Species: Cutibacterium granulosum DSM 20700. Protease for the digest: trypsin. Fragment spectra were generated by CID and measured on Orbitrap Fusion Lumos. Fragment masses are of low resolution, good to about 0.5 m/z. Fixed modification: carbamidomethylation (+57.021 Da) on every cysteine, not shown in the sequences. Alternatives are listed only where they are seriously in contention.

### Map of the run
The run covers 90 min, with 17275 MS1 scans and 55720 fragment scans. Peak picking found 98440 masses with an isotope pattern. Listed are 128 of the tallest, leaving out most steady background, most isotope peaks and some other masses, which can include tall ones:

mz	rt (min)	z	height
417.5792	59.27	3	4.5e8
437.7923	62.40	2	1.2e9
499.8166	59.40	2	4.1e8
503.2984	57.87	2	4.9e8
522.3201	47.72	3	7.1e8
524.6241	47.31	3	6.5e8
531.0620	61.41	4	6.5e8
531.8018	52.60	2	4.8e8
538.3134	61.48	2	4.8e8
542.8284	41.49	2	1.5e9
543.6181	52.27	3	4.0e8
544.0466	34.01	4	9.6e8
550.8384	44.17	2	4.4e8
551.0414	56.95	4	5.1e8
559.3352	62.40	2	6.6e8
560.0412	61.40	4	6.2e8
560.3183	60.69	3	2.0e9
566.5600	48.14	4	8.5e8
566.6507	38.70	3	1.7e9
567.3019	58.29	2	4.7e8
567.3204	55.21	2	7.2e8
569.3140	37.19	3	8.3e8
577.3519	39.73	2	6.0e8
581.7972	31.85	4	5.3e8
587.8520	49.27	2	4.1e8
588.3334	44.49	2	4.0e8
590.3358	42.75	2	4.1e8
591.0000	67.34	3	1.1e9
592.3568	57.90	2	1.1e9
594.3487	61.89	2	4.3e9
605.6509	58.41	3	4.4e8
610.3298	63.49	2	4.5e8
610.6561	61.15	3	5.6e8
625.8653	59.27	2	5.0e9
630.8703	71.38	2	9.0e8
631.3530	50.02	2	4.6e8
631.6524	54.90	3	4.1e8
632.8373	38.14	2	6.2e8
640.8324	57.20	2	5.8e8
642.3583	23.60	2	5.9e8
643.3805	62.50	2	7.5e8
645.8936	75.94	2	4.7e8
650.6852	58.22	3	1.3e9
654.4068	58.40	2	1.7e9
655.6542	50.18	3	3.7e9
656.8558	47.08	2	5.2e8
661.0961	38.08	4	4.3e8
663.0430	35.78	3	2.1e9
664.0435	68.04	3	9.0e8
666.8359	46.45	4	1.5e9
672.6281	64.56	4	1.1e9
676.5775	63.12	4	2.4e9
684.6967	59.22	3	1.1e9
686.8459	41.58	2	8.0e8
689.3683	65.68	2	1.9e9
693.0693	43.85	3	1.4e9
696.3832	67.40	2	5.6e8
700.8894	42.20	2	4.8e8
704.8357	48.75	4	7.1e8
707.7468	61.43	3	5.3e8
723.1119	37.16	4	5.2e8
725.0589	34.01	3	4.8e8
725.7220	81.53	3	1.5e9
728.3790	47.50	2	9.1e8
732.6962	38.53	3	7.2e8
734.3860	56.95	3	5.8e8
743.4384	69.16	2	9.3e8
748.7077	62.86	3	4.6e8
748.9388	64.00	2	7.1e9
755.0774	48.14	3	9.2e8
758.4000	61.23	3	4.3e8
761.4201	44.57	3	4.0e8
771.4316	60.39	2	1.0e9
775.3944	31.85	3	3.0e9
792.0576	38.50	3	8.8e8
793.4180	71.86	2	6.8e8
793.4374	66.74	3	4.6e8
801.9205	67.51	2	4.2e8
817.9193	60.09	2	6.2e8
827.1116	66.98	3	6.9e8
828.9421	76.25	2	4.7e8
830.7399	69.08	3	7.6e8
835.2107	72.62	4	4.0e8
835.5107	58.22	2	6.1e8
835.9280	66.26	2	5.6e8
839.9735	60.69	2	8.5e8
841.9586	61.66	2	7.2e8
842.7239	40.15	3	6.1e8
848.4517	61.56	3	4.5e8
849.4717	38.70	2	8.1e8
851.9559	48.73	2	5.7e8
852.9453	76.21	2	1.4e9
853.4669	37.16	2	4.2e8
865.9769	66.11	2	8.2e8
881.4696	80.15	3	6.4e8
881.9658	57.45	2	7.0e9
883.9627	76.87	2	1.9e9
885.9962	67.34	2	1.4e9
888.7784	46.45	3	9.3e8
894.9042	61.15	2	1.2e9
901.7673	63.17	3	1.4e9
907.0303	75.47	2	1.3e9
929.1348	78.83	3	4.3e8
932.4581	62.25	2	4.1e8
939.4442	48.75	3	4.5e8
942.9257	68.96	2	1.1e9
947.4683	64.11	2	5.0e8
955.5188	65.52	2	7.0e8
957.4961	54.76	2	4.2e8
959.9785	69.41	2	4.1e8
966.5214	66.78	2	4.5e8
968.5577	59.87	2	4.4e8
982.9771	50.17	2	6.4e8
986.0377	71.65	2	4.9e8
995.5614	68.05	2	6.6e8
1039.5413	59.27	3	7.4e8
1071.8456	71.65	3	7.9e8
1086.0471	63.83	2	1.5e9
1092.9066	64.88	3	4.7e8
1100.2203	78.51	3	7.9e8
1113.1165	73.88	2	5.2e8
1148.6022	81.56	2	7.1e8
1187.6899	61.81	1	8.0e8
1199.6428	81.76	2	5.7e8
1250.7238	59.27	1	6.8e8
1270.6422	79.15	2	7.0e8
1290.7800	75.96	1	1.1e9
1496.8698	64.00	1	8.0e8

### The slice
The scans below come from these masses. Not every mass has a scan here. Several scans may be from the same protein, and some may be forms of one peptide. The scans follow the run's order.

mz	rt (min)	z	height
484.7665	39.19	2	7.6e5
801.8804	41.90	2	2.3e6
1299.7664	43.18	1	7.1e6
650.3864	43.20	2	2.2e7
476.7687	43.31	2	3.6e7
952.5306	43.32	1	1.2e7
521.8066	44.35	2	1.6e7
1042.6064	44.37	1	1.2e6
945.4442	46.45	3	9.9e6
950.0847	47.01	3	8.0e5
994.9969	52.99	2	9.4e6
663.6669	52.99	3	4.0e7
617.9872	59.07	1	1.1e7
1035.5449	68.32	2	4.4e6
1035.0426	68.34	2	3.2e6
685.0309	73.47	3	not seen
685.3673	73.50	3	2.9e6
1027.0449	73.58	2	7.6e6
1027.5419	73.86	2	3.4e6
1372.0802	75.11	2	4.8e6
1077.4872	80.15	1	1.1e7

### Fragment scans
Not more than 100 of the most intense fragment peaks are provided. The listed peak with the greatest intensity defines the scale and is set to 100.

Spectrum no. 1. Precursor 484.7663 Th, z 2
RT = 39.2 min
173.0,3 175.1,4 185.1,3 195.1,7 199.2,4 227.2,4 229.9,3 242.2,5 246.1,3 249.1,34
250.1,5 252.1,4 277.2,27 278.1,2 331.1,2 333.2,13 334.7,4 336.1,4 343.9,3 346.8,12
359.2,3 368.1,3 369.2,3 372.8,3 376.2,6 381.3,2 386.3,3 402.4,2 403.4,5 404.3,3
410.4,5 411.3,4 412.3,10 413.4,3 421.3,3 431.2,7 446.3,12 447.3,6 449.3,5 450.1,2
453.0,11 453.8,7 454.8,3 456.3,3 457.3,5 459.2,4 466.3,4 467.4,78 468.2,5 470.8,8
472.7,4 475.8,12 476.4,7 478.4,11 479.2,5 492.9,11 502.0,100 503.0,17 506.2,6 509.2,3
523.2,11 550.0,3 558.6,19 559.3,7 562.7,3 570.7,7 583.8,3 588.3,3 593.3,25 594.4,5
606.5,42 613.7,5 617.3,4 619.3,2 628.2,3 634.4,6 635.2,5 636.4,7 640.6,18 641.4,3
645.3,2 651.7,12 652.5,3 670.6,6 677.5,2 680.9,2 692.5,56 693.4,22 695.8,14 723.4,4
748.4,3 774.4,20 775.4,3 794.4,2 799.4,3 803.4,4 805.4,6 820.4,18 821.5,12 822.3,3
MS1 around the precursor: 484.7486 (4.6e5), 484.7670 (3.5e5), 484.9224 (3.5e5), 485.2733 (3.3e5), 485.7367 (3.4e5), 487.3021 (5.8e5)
Interpretation: YLVM[Oxidation]LSAR (0.99)
Annotation:
y1 175.1
y2 246.1
a2 249.1
b2 277.2
y3 333.2
y6(2+) 346.8
b3 376.2
y4 446.3
parent-H2O(2+) 475.8
b4 523.2
y5 593.3
y5 iso1 594.4
b5 636.4
y6 692.5
y6 iso1 693.4
b6 723.4
b7 794.4

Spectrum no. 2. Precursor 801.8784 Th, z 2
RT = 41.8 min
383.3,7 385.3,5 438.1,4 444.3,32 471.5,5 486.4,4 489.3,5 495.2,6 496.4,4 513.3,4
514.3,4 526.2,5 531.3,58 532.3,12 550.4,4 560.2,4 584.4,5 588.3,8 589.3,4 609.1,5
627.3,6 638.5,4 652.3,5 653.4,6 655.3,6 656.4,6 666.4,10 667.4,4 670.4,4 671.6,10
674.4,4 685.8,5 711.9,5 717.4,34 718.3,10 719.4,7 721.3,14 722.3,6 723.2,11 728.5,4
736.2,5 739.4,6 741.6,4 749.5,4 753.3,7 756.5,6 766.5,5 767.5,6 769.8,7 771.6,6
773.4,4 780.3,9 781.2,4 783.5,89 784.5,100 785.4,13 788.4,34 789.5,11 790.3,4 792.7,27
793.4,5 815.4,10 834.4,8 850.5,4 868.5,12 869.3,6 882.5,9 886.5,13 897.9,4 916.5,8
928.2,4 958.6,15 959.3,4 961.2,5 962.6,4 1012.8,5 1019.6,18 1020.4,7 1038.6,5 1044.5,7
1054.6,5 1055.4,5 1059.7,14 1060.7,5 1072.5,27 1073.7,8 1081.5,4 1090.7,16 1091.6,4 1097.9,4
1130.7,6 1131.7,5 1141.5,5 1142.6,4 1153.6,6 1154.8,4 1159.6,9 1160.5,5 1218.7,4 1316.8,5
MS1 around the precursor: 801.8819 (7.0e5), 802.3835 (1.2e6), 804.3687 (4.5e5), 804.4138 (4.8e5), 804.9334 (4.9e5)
Interpretation: SAQGEATGLAWSPDGR (0.99)
Annotation:
y4 444.3
y5-H2O 513.3
b6-H2O 526.2
y5 531.3
y5 iso1 532.3
b7-H2O 627.3
y6 717.4
y6 iso1 718.3
y14(2+) 723.2
y7 788.4
y7 iso1 789.5
b9 815.4
b10-H2O 868.5
b10-H2O iso1 869.3
b10 886.5
y9 958.6
b11-H2O 1054.6
y10 1059.7
y10 iso1 1060.7
b11 1072.5
b11 iso1 1073.7
y11 1130.7
b12-H2O 1141.5
b12 1159.6
b12 iso1 1160.5
y13 1316.8

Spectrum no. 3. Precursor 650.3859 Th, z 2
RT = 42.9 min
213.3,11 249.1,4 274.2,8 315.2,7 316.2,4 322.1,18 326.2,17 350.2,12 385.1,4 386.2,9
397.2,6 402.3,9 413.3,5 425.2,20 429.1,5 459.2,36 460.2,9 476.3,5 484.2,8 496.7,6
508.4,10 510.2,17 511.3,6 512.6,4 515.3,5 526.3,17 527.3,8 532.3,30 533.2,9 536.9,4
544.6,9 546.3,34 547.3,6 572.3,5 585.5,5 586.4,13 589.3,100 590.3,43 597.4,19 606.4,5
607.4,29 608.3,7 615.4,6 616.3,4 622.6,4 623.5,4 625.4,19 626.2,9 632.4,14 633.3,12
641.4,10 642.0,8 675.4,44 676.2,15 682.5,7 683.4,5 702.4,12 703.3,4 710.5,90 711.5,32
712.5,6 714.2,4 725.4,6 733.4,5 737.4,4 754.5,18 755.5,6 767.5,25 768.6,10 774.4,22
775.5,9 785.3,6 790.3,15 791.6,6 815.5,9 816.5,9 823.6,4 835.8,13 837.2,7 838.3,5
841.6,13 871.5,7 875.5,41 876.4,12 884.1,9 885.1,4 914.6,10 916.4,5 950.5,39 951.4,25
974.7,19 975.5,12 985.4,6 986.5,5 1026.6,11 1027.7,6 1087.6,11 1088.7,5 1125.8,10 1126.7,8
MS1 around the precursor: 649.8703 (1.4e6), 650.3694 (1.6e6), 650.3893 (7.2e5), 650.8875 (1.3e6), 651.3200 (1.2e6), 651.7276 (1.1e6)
Interpretation: VLIVTVESGQVR (0.99)
Annotation:
b2 213.3
y2 274.2
b3 326.2
a4 397.2
y3 402.3
b4 425.2
y4 459.2
y4 iso1 460.2
b5-H2O 508.4
b5 526.3
b5 iso1 527.3
y10(2+) 544.6
y5 546.3
y5 iso1 547.3
b6-H2O 607.4
b6-H2O iso1 608.3
b6 625.4
b6 iso1 626.2
parent-H2O(2+) 641.4
y6 675.4
y6 iso1 676.2
b7 754.5
b7 iso1 755.5
y7 774.4
y7 iso1 775.5
b8 841.6
y8 875.5
y8 iso1 876.4
b10 1026.6
b10 iso1 1027.7
y10 1087.6
y10 iso1 1088.7
b11 1125.8
b11 iso1 1126.7

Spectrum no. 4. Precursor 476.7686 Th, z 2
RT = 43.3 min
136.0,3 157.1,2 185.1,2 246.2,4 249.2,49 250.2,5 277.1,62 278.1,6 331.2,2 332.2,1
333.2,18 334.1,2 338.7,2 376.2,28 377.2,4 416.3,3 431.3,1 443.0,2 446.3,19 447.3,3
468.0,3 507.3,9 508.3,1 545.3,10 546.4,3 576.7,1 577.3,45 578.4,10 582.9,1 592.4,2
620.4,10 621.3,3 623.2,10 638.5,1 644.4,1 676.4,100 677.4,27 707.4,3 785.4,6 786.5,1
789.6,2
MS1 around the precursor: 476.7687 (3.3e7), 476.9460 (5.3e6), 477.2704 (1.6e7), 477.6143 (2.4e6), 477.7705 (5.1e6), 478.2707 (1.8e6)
Against scan 1, this peptide measures about 16.00 Da lighter. Shared peaks include scan 1's b2, b3, y2, y3 and y4. Moved by the same mass: scan 1's b4 to 507.3, b5 to 620.4, b6 to 707.4, y5 to 577.3, y6 to 676.4.
Interpretation: YLVMLSAR (0.99)
Annotation:
y2 246.2
a2 249.2
b2 277.1
y3 333.2
b3 376.2
b3 iso1 377.2
y4 446.3
y4 iso1 447.3
parent-H2O(2+) 468.0
b4 507.3
b4 iso1 508.3
y5 577.3
y5 iso1 578.4
a5 592.4
b5 620.4
b5 iso1 621.3
y6 676.4
y6 iso1 677.4
b6 707.4
y7 789.6

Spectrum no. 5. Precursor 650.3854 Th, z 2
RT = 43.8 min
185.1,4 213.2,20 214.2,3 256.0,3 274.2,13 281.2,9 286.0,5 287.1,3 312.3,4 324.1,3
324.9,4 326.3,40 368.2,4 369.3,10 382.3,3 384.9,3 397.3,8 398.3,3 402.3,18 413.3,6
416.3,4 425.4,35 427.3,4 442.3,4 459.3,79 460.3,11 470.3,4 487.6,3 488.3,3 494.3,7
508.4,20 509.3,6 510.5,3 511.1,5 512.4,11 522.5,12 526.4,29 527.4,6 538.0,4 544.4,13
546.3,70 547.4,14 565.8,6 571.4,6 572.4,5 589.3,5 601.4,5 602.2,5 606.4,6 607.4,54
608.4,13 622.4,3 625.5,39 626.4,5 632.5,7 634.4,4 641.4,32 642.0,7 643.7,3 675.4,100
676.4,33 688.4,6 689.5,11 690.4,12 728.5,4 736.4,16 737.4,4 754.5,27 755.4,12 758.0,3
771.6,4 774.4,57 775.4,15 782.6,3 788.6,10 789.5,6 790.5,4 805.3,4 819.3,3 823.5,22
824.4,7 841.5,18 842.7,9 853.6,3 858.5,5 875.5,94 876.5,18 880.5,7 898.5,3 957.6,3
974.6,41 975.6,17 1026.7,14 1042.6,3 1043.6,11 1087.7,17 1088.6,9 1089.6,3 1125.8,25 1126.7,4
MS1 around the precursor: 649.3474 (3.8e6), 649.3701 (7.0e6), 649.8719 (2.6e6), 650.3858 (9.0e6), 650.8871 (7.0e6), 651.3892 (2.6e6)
The same precursor as scan 3. Recurring here: scan 3's y3, y4, y5, y6, y7, y8, y10 and y10(2+).
Interpretation: VLIVTVESGQVR (0.99)
Annotation:
a2 185.1
b2 213.2
y2 274.2
b3 326.3
a4 397.3
y3 402.3
b4 425.4
y4-NH3 442.3
y4 459.3
y4 iso1 460.3
b5-H2O 508.4
b5-H2O iso1 509.3
b5 526.4
b5 iso1 527.4
y10(2+) 544.4
y5 546.3
y5 iso1 547.4
b6-H2O 607.4
b6-H2O iso1 608.4
b6 625.5
b6 iso1 626.4
parent-H2O(2+) 641.4
y6 675.4
y6 iso1 676.4
b7-H2O 736.4
b7-H2O iso1 737.4
b7 754.5
b7 iso1 755.4
y7 774.4
y7 iso1 775.4
b8-H2O 823.5
b8-H2O iso1 824.4
b8 841.5
y8-NH3 858.5
y8 875.5
y8 iso1 876.5
b9-H2O 880.5
b9 898.5
y9-NH3 957.6
y9 974.6
y9 iso1 975.6
b10 1026.7
y10 1087.7
y10 iso1 1088.6
b11 1125.8
b11 iso1 1126.7

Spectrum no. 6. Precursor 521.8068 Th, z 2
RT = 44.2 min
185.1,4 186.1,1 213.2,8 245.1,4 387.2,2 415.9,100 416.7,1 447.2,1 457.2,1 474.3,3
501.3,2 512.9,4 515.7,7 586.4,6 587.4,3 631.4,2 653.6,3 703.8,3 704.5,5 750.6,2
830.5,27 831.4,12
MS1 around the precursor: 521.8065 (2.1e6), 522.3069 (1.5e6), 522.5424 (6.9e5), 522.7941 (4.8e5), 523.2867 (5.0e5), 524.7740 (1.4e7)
Interpretation: LVPFPVASGR (0.90)
Annotation:
a2 185.1
b2 213.2
y5(2+) 245.1
y8(2+) 415.9
b4 457.2
parent-H2O(2+) 512.9
y6 586.4
b6 653.6
y8 830.5
y8 iso1 831.4

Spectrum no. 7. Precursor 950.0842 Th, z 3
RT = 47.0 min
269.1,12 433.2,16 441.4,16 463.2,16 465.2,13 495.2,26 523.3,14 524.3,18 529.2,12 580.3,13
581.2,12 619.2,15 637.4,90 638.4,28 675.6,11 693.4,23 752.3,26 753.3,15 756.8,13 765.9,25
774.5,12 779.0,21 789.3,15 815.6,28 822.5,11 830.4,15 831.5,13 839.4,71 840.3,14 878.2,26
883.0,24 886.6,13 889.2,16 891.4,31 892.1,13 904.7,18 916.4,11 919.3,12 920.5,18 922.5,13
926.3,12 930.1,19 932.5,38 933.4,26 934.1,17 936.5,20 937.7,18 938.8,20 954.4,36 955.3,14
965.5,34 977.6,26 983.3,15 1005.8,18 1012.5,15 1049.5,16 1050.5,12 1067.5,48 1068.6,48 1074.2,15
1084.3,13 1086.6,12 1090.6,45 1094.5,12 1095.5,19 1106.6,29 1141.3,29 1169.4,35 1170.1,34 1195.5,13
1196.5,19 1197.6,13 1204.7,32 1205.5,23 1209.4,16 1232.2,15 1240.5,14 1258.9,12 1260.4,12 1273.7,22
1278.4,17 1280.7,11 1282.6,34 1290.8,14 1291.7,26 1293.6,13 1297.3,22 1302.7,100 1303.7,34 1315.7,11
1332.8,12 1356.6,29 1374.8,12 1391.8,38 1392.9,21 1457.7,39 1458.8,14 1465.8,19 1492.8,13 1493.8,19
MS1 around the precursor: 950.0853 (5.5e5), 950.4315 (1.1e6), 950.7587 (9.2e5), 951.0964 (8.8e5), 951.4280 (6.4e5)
Interpretation: ALANAAGDSDHAPTVTCELDSDGFEER (0.99)
Annotation:
y3 433.2
b5 441.4
y4 580.3
y5 637.4
y5 iso1 638.4
y6 752.3
y6 iso1 753.3
y13(2+) 779.0
y7 839.4
y7 iso1 840.3
y15(2+) 878.2
b18(2+) 891.4
y8 954.4
y8 iso1 955.3
b20(2+) 1005.8
y9 1067.5
b12 1094.5
b22(2+) 1106.6
y21(2+) 1169.4
y10 1196.5
y10 iso1 1197.6
y22(2+) 1204.7
y24(2+) 1297.3
y25(2+) 1332.8
y11 1356.6
b15 1391.8
b15 iso1 1392.9
y12 1457.7
y12 iso1 1458.8
b16 1492.8

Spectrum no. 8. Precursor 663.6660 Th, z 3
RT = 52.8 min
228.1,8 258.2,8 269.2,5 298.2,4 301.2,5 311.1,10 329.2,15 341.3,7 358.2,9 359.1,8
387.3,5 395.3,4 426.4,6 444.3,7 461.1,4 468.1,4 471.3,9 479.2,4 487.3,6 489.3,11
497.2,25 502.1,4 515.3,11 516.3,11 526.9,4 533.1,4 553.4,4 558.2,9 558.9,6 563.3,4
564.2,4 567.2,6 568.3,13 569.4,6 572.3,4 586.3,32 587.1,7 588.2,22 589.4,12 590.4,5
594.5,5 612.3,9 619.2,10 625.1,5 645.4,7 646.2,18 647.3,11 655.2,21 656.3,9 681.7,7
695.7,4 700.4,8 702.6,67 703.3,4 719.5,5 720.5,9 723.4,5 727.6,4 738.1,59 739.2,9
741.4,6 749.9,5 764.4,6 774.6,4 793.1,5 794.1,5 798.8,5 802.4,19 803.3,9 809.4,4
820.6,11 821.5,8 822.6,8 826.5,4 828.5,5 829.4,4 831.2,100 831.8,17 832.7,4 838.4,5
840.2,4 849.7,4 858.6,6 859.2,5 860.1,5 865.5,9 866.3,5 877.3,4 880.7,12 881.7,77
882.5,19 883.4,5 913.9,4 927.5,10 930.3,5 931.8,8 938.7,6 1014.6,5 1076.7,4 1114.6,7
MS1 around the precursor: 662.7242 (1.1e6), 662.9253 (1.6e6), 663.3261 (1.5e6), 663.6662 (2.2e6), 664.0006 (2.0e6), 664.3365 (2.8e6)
Interpretation: AGVTGEAPADALVHYGFASR (0.90)
Annotation:
b3 228.1
b4-H2O 311.1
b4 329.2
a5 358.2
b6-H2O 497.2
b6 515.3
b7 586.3
b7 iso1 587.1
y17(3+) 588.2
y6 700.4
y13(2+) 702.6
y14(2+) 738.1
y15(2+) 802.4
y16(2+) 831.2
y17(2+) 881.7

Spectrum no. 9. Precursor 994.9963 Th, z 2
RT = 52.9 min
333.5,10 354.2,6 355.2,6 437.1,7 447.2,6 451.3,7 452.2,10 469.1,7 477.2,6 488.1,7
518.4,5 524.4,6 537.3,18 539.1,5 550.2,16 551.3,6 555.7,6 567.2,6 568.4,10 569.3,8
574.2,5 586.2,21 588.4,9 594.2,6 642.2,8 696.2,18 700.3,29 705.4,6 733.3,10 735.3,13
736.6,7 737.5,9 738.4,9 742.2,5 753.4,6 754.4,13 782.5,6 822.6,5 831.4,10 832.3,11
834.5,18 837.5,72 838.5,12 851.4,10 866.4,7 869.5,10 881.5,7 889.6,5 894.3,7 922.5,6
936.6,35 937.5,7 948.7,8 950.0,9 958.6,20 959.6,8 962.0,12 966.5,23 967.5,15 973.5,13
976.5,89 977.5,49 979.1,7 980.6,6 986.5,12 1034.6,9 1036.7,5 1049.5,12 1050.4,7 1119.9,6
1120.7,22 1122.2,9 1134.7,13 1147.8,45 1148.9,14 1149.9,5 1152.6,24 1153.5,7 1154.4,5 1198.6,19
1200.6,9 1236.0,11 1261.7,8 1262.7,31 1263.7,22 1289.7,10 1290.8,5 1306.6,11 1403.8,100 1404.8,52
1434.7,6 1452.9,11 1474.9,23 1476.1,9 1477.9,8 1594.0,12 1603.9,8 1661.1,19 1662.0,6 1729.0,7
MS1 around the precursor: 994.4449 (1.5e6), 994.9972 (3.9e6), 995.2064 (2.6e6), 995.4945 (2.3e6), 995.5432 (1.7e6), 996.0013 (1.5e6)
The same neutral mass as scan 8, at another charge and at about the same time. Shared peaks include scan 8's b7, y6 and y17(2+).
Interpretation: AGVTGEAPADALVHYGFASR (0.99)
Annotation:
y3 333.5
y5 537.3
b7-H2O 568.4
b7 586.2
y6 700.3
b9-H2O 736.6
b9 754.4
y7 837.5
y7 iso1 838.5
b10-H2O 851.4
b10 869.5
y17(2+) 881.5
b11-H2O 922.5
y8 936.6
y8 iso1 937.5
y9 1049.5
y9 iso1 1050.4
y10 1120.7
b13-H2O 1134.7
b13 1152.6
b13 iso1 1153.5
a14 1261.7
b14 1289.7
b14 iso1 1290.8
y12 1306.6
y13 1403.8
y13 iso1 1404.8
b15-H2O 1434.7
b15 1452.9
y14 1474.9
y14 iso1 1476.1
y15 1603.9
y16 1661.1
y16 iso1 1662.0

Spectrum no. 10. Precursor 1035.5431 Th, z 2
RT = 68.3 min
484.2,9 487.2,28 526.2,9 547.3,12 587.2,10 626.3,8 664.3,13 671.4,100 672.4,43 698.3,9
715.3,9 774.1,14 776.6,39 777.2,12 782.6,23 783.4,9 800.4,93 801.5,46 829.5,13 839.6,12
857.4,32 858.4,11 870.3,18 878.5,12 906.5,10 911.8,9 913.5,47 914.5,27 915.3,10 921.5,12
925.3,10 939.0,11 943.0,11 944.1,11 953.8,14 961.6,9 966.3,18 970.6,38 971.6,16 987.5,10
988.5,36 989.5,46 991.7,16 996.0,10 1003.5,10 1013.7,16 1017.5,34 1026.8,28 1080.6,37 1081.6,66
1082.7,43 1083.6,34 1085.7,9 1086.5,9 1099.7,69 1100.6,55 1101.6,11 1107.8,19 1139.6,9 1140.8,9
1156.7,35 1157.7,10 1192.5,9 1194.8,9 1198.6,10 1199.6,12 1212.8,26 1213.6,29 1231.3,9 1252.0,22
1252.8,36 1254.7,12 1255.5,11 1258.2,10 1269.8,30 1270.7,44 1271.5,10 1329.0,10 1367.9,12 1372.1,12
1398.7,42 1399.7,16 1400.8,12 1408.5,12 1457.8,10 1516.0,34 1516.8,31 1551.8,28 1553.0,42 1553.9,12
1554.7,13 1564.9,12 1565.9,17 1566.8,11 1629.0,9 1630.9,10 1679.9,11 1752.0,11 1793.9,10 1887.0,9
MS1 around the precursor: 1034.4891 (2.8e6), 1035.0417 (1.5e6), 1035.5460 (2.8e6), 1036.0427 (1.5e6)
Interpretation: IAAGQLGM[Oxidation]VLWLEPSPAGDK at M+1 (0.99)
Annotation:
y5 487.2
y7 671.4
y7 iso1 672.4
y8 800.4
y8 iso1 801.5
a9 829.5
b9-H2O 839.6
b9 857.4
b9 iso1 858.4
y9 913.5
y9 iso1 914.5
y18(2+) 943.0
b10 970.6
b10 iso1 971.6
y10 1099.7
y10 iso1 1100.6
b11-NH3 1139.6
b11 1156.7
b11 iso1 1157.7
y11 1212.8
b12-NH3 1252.8
b12 1269.8
b13 1398.7
b13 iso1 1399.7
y14 1516.0
y14 iso1 1516.8
b15-H2O 1564.9
b15-NH3 1565.9
b15-NH3 iso1 1566.8
y15 1629.0
b16 1679.9

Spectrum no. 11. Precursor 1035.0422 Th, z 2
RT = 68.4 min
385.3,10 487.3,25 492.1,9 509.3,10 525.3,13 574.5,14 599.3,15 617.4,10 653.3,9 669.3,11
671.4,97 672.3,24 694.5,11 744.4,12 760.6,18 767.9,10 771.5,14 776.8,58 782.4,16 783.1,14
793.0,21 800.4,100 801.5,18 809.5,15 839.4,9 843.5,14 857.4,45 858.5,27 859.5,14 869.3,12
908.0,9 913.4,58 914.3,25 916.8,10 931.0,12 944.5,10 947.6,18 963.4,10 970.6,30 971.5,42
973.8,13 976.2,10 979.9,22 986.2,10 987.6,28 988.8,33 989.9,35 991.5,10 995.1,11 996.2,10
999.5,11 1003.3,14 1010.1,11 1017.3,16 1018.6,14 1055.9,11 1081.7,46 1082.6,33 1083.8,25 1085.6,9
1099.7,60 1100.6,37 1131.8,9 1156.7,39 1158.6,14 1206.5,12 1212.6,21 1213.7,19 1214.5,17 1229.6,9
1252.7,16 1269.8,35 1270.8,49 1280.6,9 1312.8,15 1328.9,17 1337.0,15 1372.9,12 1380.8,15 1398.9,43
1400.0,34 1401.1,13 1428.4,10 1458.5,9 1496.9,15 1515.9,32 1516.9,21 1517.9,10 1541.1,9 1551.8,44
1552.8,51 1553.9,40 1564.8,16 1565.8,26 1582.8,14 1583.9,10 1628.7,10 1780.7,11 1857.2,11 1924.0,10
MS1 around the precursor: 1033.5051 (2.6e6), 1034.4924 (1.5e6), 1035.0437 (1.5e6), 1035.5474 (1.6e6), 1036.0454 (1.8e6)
Interpretation: IAAGQLGM[Oxidation]VLWLEPSPAGDK (0.99)
Annotation:
y5 487.3
y6 574.5
y7-H2O 653.3
y7 671.4
y7 iso1 672.3
y8-H2O 782.4
y8 800.4
y8 iso1 801.5
b9-H2O 839.4
b9 857.4
b9 iso1 858.5
y9 913.4
y9 iso1 914.3
b10 970.6
y10 1099.7
y10 iso1 1100.6
b11 1156.7
y11 1212.6
y11 iso1 1213.7
b12-NH3 1252.7
b12 1269.8
b13-H2O 1380.8
b13 1398.9
b13 iso1 1400.0
y14 1515.9
y14 iso1 1516.9
b15-H2O 1564.8
b15-NH3 1565.8
b15 1582.8
b15 iso1 1583.9
y15 1628.7

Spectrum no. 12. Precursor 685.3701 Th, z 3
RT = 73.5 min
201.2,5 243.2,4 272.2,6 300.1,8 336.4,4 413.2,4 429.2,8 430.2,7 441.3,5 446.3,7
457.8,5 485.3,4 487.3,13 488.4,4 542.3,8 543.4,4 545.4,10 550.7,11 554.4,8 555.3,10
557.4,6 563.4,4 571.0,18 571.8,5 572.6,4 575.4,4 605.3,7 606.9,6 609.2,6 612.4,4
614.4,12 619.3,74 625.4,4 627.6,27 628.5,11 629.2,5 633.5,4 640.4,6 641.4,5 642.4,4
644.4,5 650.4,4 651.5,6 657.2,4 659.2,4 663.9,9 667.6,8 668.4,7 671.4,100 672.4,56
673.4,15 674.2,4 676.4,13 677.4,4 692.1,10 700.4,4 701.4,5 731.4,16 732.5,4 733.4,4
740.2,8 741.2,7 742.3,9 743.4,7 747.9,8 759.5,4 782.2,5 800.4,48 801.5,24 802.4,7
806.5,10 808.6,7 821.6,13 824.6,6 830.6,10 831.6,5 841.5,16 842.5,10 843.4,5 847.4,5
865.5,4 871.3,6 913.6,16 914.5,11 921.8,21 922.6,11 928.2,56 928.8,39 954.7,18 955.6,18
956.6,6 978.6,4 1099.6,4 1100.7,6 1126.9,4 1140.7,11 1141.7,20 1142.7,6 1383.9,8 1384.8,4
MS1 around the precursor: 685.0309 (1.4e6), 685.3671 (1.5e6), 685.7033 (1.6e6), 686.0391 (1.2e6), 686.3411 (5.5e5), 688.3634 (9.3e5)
Interpretation: IAAGQLGMVLWLEPSPAGDK at M+1 (0.95)
Annotation:
b5 441.3
y5 487.3
y5 iso1 488.4
y10(2+) 550.7
b6 554.4
b11(2+) 571.0
y11(2+) 606.9
b12(2+) 627.6
y7 671.4
y7 iso1 672.4
b13(2+) 692.1
b14-H2O(2+) 731.4
b8 742.3
y8 800.4
y8 iso1 801.5
b9 841.5
b9 iso1 842.5
y9 913.6
y9 iso1 914.5
b10 954.7
y10 1099.6
b11 1140.7

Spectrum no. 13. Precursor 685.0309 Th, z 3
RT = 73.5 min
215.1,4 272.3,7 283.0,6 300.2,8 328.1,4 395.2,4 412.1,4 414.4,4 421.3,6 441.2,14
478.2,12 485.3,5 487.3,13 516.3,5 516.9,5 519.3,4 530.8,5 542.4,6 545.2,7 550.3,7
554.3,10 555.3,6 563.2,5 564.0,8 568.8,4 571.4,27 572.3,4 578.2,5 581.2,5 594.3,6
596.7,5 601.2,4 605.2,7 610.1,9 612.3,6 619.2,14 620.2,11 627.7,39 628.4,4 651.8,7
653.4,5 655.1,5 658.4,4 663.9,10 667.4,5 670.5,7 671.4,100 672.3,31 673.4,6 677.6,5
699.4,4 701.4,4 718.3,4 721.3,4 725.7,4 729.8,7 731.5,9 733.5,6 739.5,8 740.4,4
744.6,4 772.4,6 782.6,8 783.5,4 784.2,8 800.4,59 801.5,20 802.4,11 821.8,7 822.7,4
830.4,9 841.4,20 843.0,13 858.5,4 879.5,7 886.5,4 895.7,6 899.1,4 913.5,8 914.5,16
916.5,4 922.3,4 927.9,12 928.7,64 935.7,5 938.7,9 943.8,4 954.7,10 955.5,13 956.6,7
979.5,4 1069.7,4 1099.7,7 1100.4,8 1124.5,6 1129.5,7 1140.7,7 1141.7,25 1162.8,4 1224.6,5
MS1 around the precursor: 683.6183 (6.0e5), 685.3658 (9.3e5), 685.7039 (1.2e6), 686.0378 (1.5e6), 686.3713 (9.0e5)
Compared with scan 11, this peptide measures about 16.00 Da lighter. Shared peaks include that scan's y5, y7, y8 and y9. Moved by the same mass: scan 11's b9 to 841.4, b11 to 1140.7.
Interpretation: IAAGQLGMVLWLEPSPAGDK (0.90)
Annotation:
b5 441.2
b10(2+) 478.2
y5 487.3
y10(2+) 550.3
b6 554.3
b7-NH3 594.3
b12(2+) 627.7
y7 671.4
y7 iso1 672.3
b14-H2O(2+) 731.5
y8 800.4
y8 iso1 801.5
b9 841.4
y9 913.5
b11 1140.7

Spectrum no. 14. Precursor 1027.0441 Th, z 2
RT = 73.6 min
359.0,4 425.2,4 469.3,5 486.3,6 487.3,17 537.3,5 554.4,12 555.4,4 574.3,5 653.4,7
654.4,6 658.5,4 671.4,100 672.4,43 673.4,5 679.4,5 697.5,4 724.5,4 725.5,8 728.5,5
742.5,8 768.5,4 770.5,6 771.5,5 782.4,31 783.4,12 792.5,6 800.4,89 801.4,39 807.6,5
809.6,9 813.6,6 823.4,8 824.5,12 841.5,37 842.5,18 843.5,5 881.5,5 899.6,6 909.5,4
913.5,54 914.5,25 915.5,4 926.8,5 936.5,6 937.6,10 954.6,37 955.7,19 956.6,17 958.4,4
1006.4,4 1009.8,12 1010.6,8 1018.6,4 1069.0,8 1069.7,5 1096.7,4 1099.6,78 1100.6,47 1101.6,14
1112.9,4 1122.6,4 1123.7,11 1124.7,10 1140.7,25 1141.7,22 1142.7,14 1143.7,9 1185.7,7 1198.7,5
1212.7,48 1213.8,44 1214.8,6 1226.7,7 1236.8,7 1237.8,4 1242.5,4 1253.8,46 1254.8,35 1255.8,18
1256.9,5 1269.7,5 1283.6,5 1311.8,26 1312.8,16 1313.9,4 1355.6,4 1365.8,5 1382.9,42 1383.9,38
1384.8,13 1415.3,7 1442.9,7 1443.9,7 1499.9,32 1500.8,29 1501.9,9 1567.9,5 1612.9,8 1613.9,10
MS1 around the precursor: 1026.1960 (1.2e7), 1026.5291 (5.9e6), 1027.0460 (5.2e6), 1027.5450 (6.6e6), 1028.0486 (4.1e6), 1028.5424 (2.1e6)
The same neutral mass as scan 13, at another charge and at about the same time. Recurring here: scan 13's b6, b9, b11, y5, y7, y8 and y9.
Interpretation: IAAGQLGMVLWLEPSPAGDK (0.99)
Annotation:
y5-H2O 469.3
y5 487.3
b6-NH3 537.3
b6 554.4
b6 iso1 555.4
y6 574.3
y7-H2O 653.4
y7 671.4
y7 iso1 672.4
b8-H2O 724.5
b8-NH3 725.5
b8 742.5
y8-H2O 782.4
y8 800.4
y8 iso1 801.4
a9 813.6
b9-H2O 823.4
b9-NH3 824.5
b9 841.5
b9 iso1 842.5
y17(2+) 899.6
y9 913.5
y9 iso1 914.5
b10-H2O 936.5
b10-NH3 937.6
b10 954.6
b10 iso1 955.7
y10 1099.6
y10 iso1 1100.6
b11-H2O 1122.6
b11-NH3 1123.7
b11-NH3 iso1 1124.7
b11 1140.7
b11 iso1 1141.7
y11 1212.7
y11 iso1 1213.8
b12-NH3 1236.8
b12-NH3 iso1 1237.8
b12 1253.8
b12 iso1 1254.8
y12 1311.8
y12 iso1 1312.8
b13-NH3 1365.8
b13 1382.9
b13 iso1 1383.9
y13 1442.9
y13 iso1 1443.9
y14 1499.9
y14 iso1 1500.8
y15 1612.9
y15 iso1 1613.9

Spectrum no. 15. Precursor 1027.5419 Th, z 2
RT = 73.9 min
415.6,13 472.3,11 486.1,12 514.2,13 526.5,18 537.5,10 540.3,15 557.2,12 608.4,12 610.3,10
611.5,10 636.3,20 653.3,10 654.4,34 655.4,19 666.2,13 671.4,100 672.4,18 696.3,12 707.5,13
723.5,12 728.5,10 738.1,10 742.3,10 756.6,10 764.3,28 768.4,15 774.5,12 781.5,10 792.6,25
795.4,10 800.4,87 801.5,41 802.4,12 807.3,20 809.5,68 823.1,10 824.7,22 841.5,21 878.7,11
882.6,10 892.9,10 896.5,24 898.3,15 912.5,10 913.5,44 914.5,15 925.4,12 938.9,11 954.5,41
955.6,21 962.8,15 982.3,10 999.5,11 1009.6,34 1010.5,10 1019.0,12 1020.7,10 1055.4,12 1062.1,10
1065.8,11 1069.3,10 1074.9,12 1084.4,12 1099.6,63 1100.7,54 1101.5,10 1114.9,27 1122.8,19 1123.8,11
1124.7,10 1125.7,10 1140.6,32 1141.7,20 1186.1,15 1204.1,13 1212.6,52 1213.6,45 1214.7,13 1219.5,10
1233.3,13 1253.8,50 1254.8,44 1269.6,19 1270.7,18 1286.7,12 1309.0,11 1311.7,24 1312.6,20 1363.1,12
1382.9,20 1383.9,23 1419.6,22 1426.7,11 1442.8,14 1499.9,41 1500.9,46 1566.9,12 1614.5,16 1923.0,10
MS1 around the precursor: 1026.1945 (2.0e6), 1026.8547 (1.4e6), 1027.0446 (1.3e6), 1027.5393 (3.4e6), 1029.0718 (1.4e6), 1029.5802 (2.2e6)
Interpretation: IAAGQLGMVLWLEPSPAGDK at M+1 (0.99)
Annotation:
a6 526.5
y6-NH3 557.2
y7-H2O 653.3
y7 671.4
y7 iso1 672.4
b8 742.3
y8 800.4
y8 iso1 801.5
b9 841.5
y9-NH3 896.5
y9 913.5
y9 iso1 914.5
b10 954.5
b10 iso1 955.6
y10 1099.6
y10 iso1 1100.7
b11-H2O 1122.8
b11-H2O iso1 1123.8
b11 1140.6
b11 iso1 1141.7
y11 1212.6
y11 iso1 1213.6
b12 1253.8
b12 iso1 1254.8
y12 1311.7
y12 iso1 1312.6
b13 1382.9
y13 1442.8
y14 1499.9
y14 iso1 1500.9
b15 1566.9
y19-NH3 1923.0

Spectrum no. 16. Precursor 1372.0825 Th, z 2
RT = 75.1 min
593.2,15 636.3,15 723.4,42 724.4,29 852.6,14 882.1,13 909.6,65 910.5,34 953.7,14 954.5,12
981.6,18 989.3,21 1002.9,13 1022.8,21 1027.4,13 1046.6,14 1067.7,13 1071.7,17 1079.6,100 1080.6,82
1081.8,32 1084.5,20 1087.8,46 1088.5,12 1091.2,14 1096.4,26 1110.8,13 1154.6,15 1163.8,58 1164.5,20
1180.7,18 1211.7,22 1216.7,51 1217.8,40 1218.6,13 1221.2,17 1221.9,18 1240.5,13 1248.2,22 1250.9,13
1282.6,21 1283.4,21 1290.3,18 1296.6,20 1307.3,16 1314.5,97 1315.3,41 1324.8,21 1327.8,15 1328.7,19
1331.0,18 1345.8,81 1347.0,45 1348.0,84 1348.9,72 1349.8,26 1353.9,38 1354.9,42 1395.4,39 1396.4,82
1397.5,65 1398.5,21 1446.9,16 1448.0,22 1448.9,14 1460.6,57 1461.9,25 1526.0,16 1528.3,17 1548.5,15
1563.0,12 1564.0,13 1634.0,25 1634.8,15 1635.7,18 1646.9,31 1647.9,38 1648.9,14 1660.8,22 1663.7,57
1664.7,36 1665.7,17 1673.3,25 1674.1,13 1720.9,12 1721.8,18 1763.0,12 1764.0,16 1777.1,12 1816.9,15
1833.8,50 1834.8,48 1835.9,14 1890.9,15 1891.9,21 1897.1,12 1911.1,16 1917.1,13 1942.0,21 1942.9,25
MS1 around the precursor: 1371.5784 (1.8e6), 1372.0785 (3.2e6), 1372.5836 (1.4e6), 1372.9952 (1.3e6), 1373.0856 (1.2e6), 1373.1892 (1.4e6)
Interpretation: GEDSCGAIFCWDEHGLGESFQLTK (0.90)
Annotation:
y5 636.3
y6 723.4
y7 852.6
y8 909.6
y8 iso1 910.5
y10 1079.6
y10 iso1 1080.6
y11 1216.7
y11 iso1 1217.8
y12-H2O 1327.8
y12-NH3 1328.7
y12 1345.8
y12 iso1 1347.0
y13 1460.6
y14 1646.9
y14 iso1 1647.9
b15 1721.8
b17 1891.9

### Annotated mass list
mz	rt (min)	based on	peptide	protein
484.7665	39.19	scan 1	YLVM[Oxidation]LSAR	Tricorn protease homolog (A0A9X5LTN7)
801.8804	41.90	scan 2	SAQGEATGLAWSPDGR	Tricorn protease homolog (A0A9X5LTN7)
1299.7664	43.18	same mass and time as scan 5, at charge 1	VLIVTVESGQVR	Tricorn protease homolog (A0A9X5LTN7)
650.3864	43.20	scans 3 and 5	VLIVTVESGQVR	Tricorn protease homolog (A0A9X5LTN7)
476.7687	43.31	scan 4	YLVMLSAR	Tricorn protease homolog (A0A9X5LTN7)
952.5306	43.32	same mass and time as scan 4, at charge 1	YLVMLSAR	Tricorn protease homolog (A0A9X5LTN7)
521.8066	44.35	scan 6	LVPFPVASGR	Tricorn protease homolog (A0A9X5LTN7)
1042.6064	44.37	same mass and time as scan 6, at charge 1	LVPFPVASGR	Tricorn protease homolog (A0A9X5LTN7)
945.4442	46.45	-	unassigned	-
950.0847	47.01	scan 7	ALANAAGDSDHAPTVTCELDSDGFEER	Tricorn protease homolog (A0A9X5LTN7)
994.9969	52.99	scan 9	AGVTGEAPADALVHYGFASR	Tricorn protease homolog (A0A9X5LTN7)
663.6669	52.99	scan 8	AGVTGEAPADALVHYGFASR	Tricorn protease homolog (A0A9X5LTN7)
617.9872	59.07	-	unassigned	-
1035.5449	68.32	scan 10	IAAGQLGM[Oxidation]VLWLEPSPAGDK at M+1	Tricorn protease homolog (A0A9X5LTN7)
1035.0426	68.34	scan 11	IAAGQLGM[Oxidation]VLWLEPSPAGDK	Tricorn protease homolog (A0A9X5LTN7)
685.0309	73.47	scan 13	IAAGQLGMVLWLEPSPAGDK	Tricorn protease homolog (A0A9X5LTN7)
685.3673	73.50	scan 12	IAAGQLGMVLWLEPSPAGDK at M+1	Tricorn protease homolog (A0A9X5LTN7)
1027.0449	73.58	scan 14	IAAGQLGMVLWLEPSPAGDK	Tricorn protease homolog (A0A9X5LTN7)
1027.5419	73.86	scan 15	IAAGQLGMVLWLEPSPAGDK at M+1	Tricorn protease homolog (A0A9X5LTN7)
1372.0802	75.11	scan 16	GEDSCGAIFCWDEHGLGESFQLTK	Tricorn protease homolog (A0A9X5LTN7)
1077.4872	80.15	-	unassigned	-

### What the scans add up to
- Scans 1, 2, 3, 4, 5, 6, 7, 8, 9, 10, 11, 12, 13, 14, 15 and 16: 8 peptides of Tricorn protease homolog (L860_05175, A0A9X5LTN7). These scans cover residues 385-404, 414-425, 430-445, 455-478, 494-501, 554-590 and 618-637 of its 1097 residues.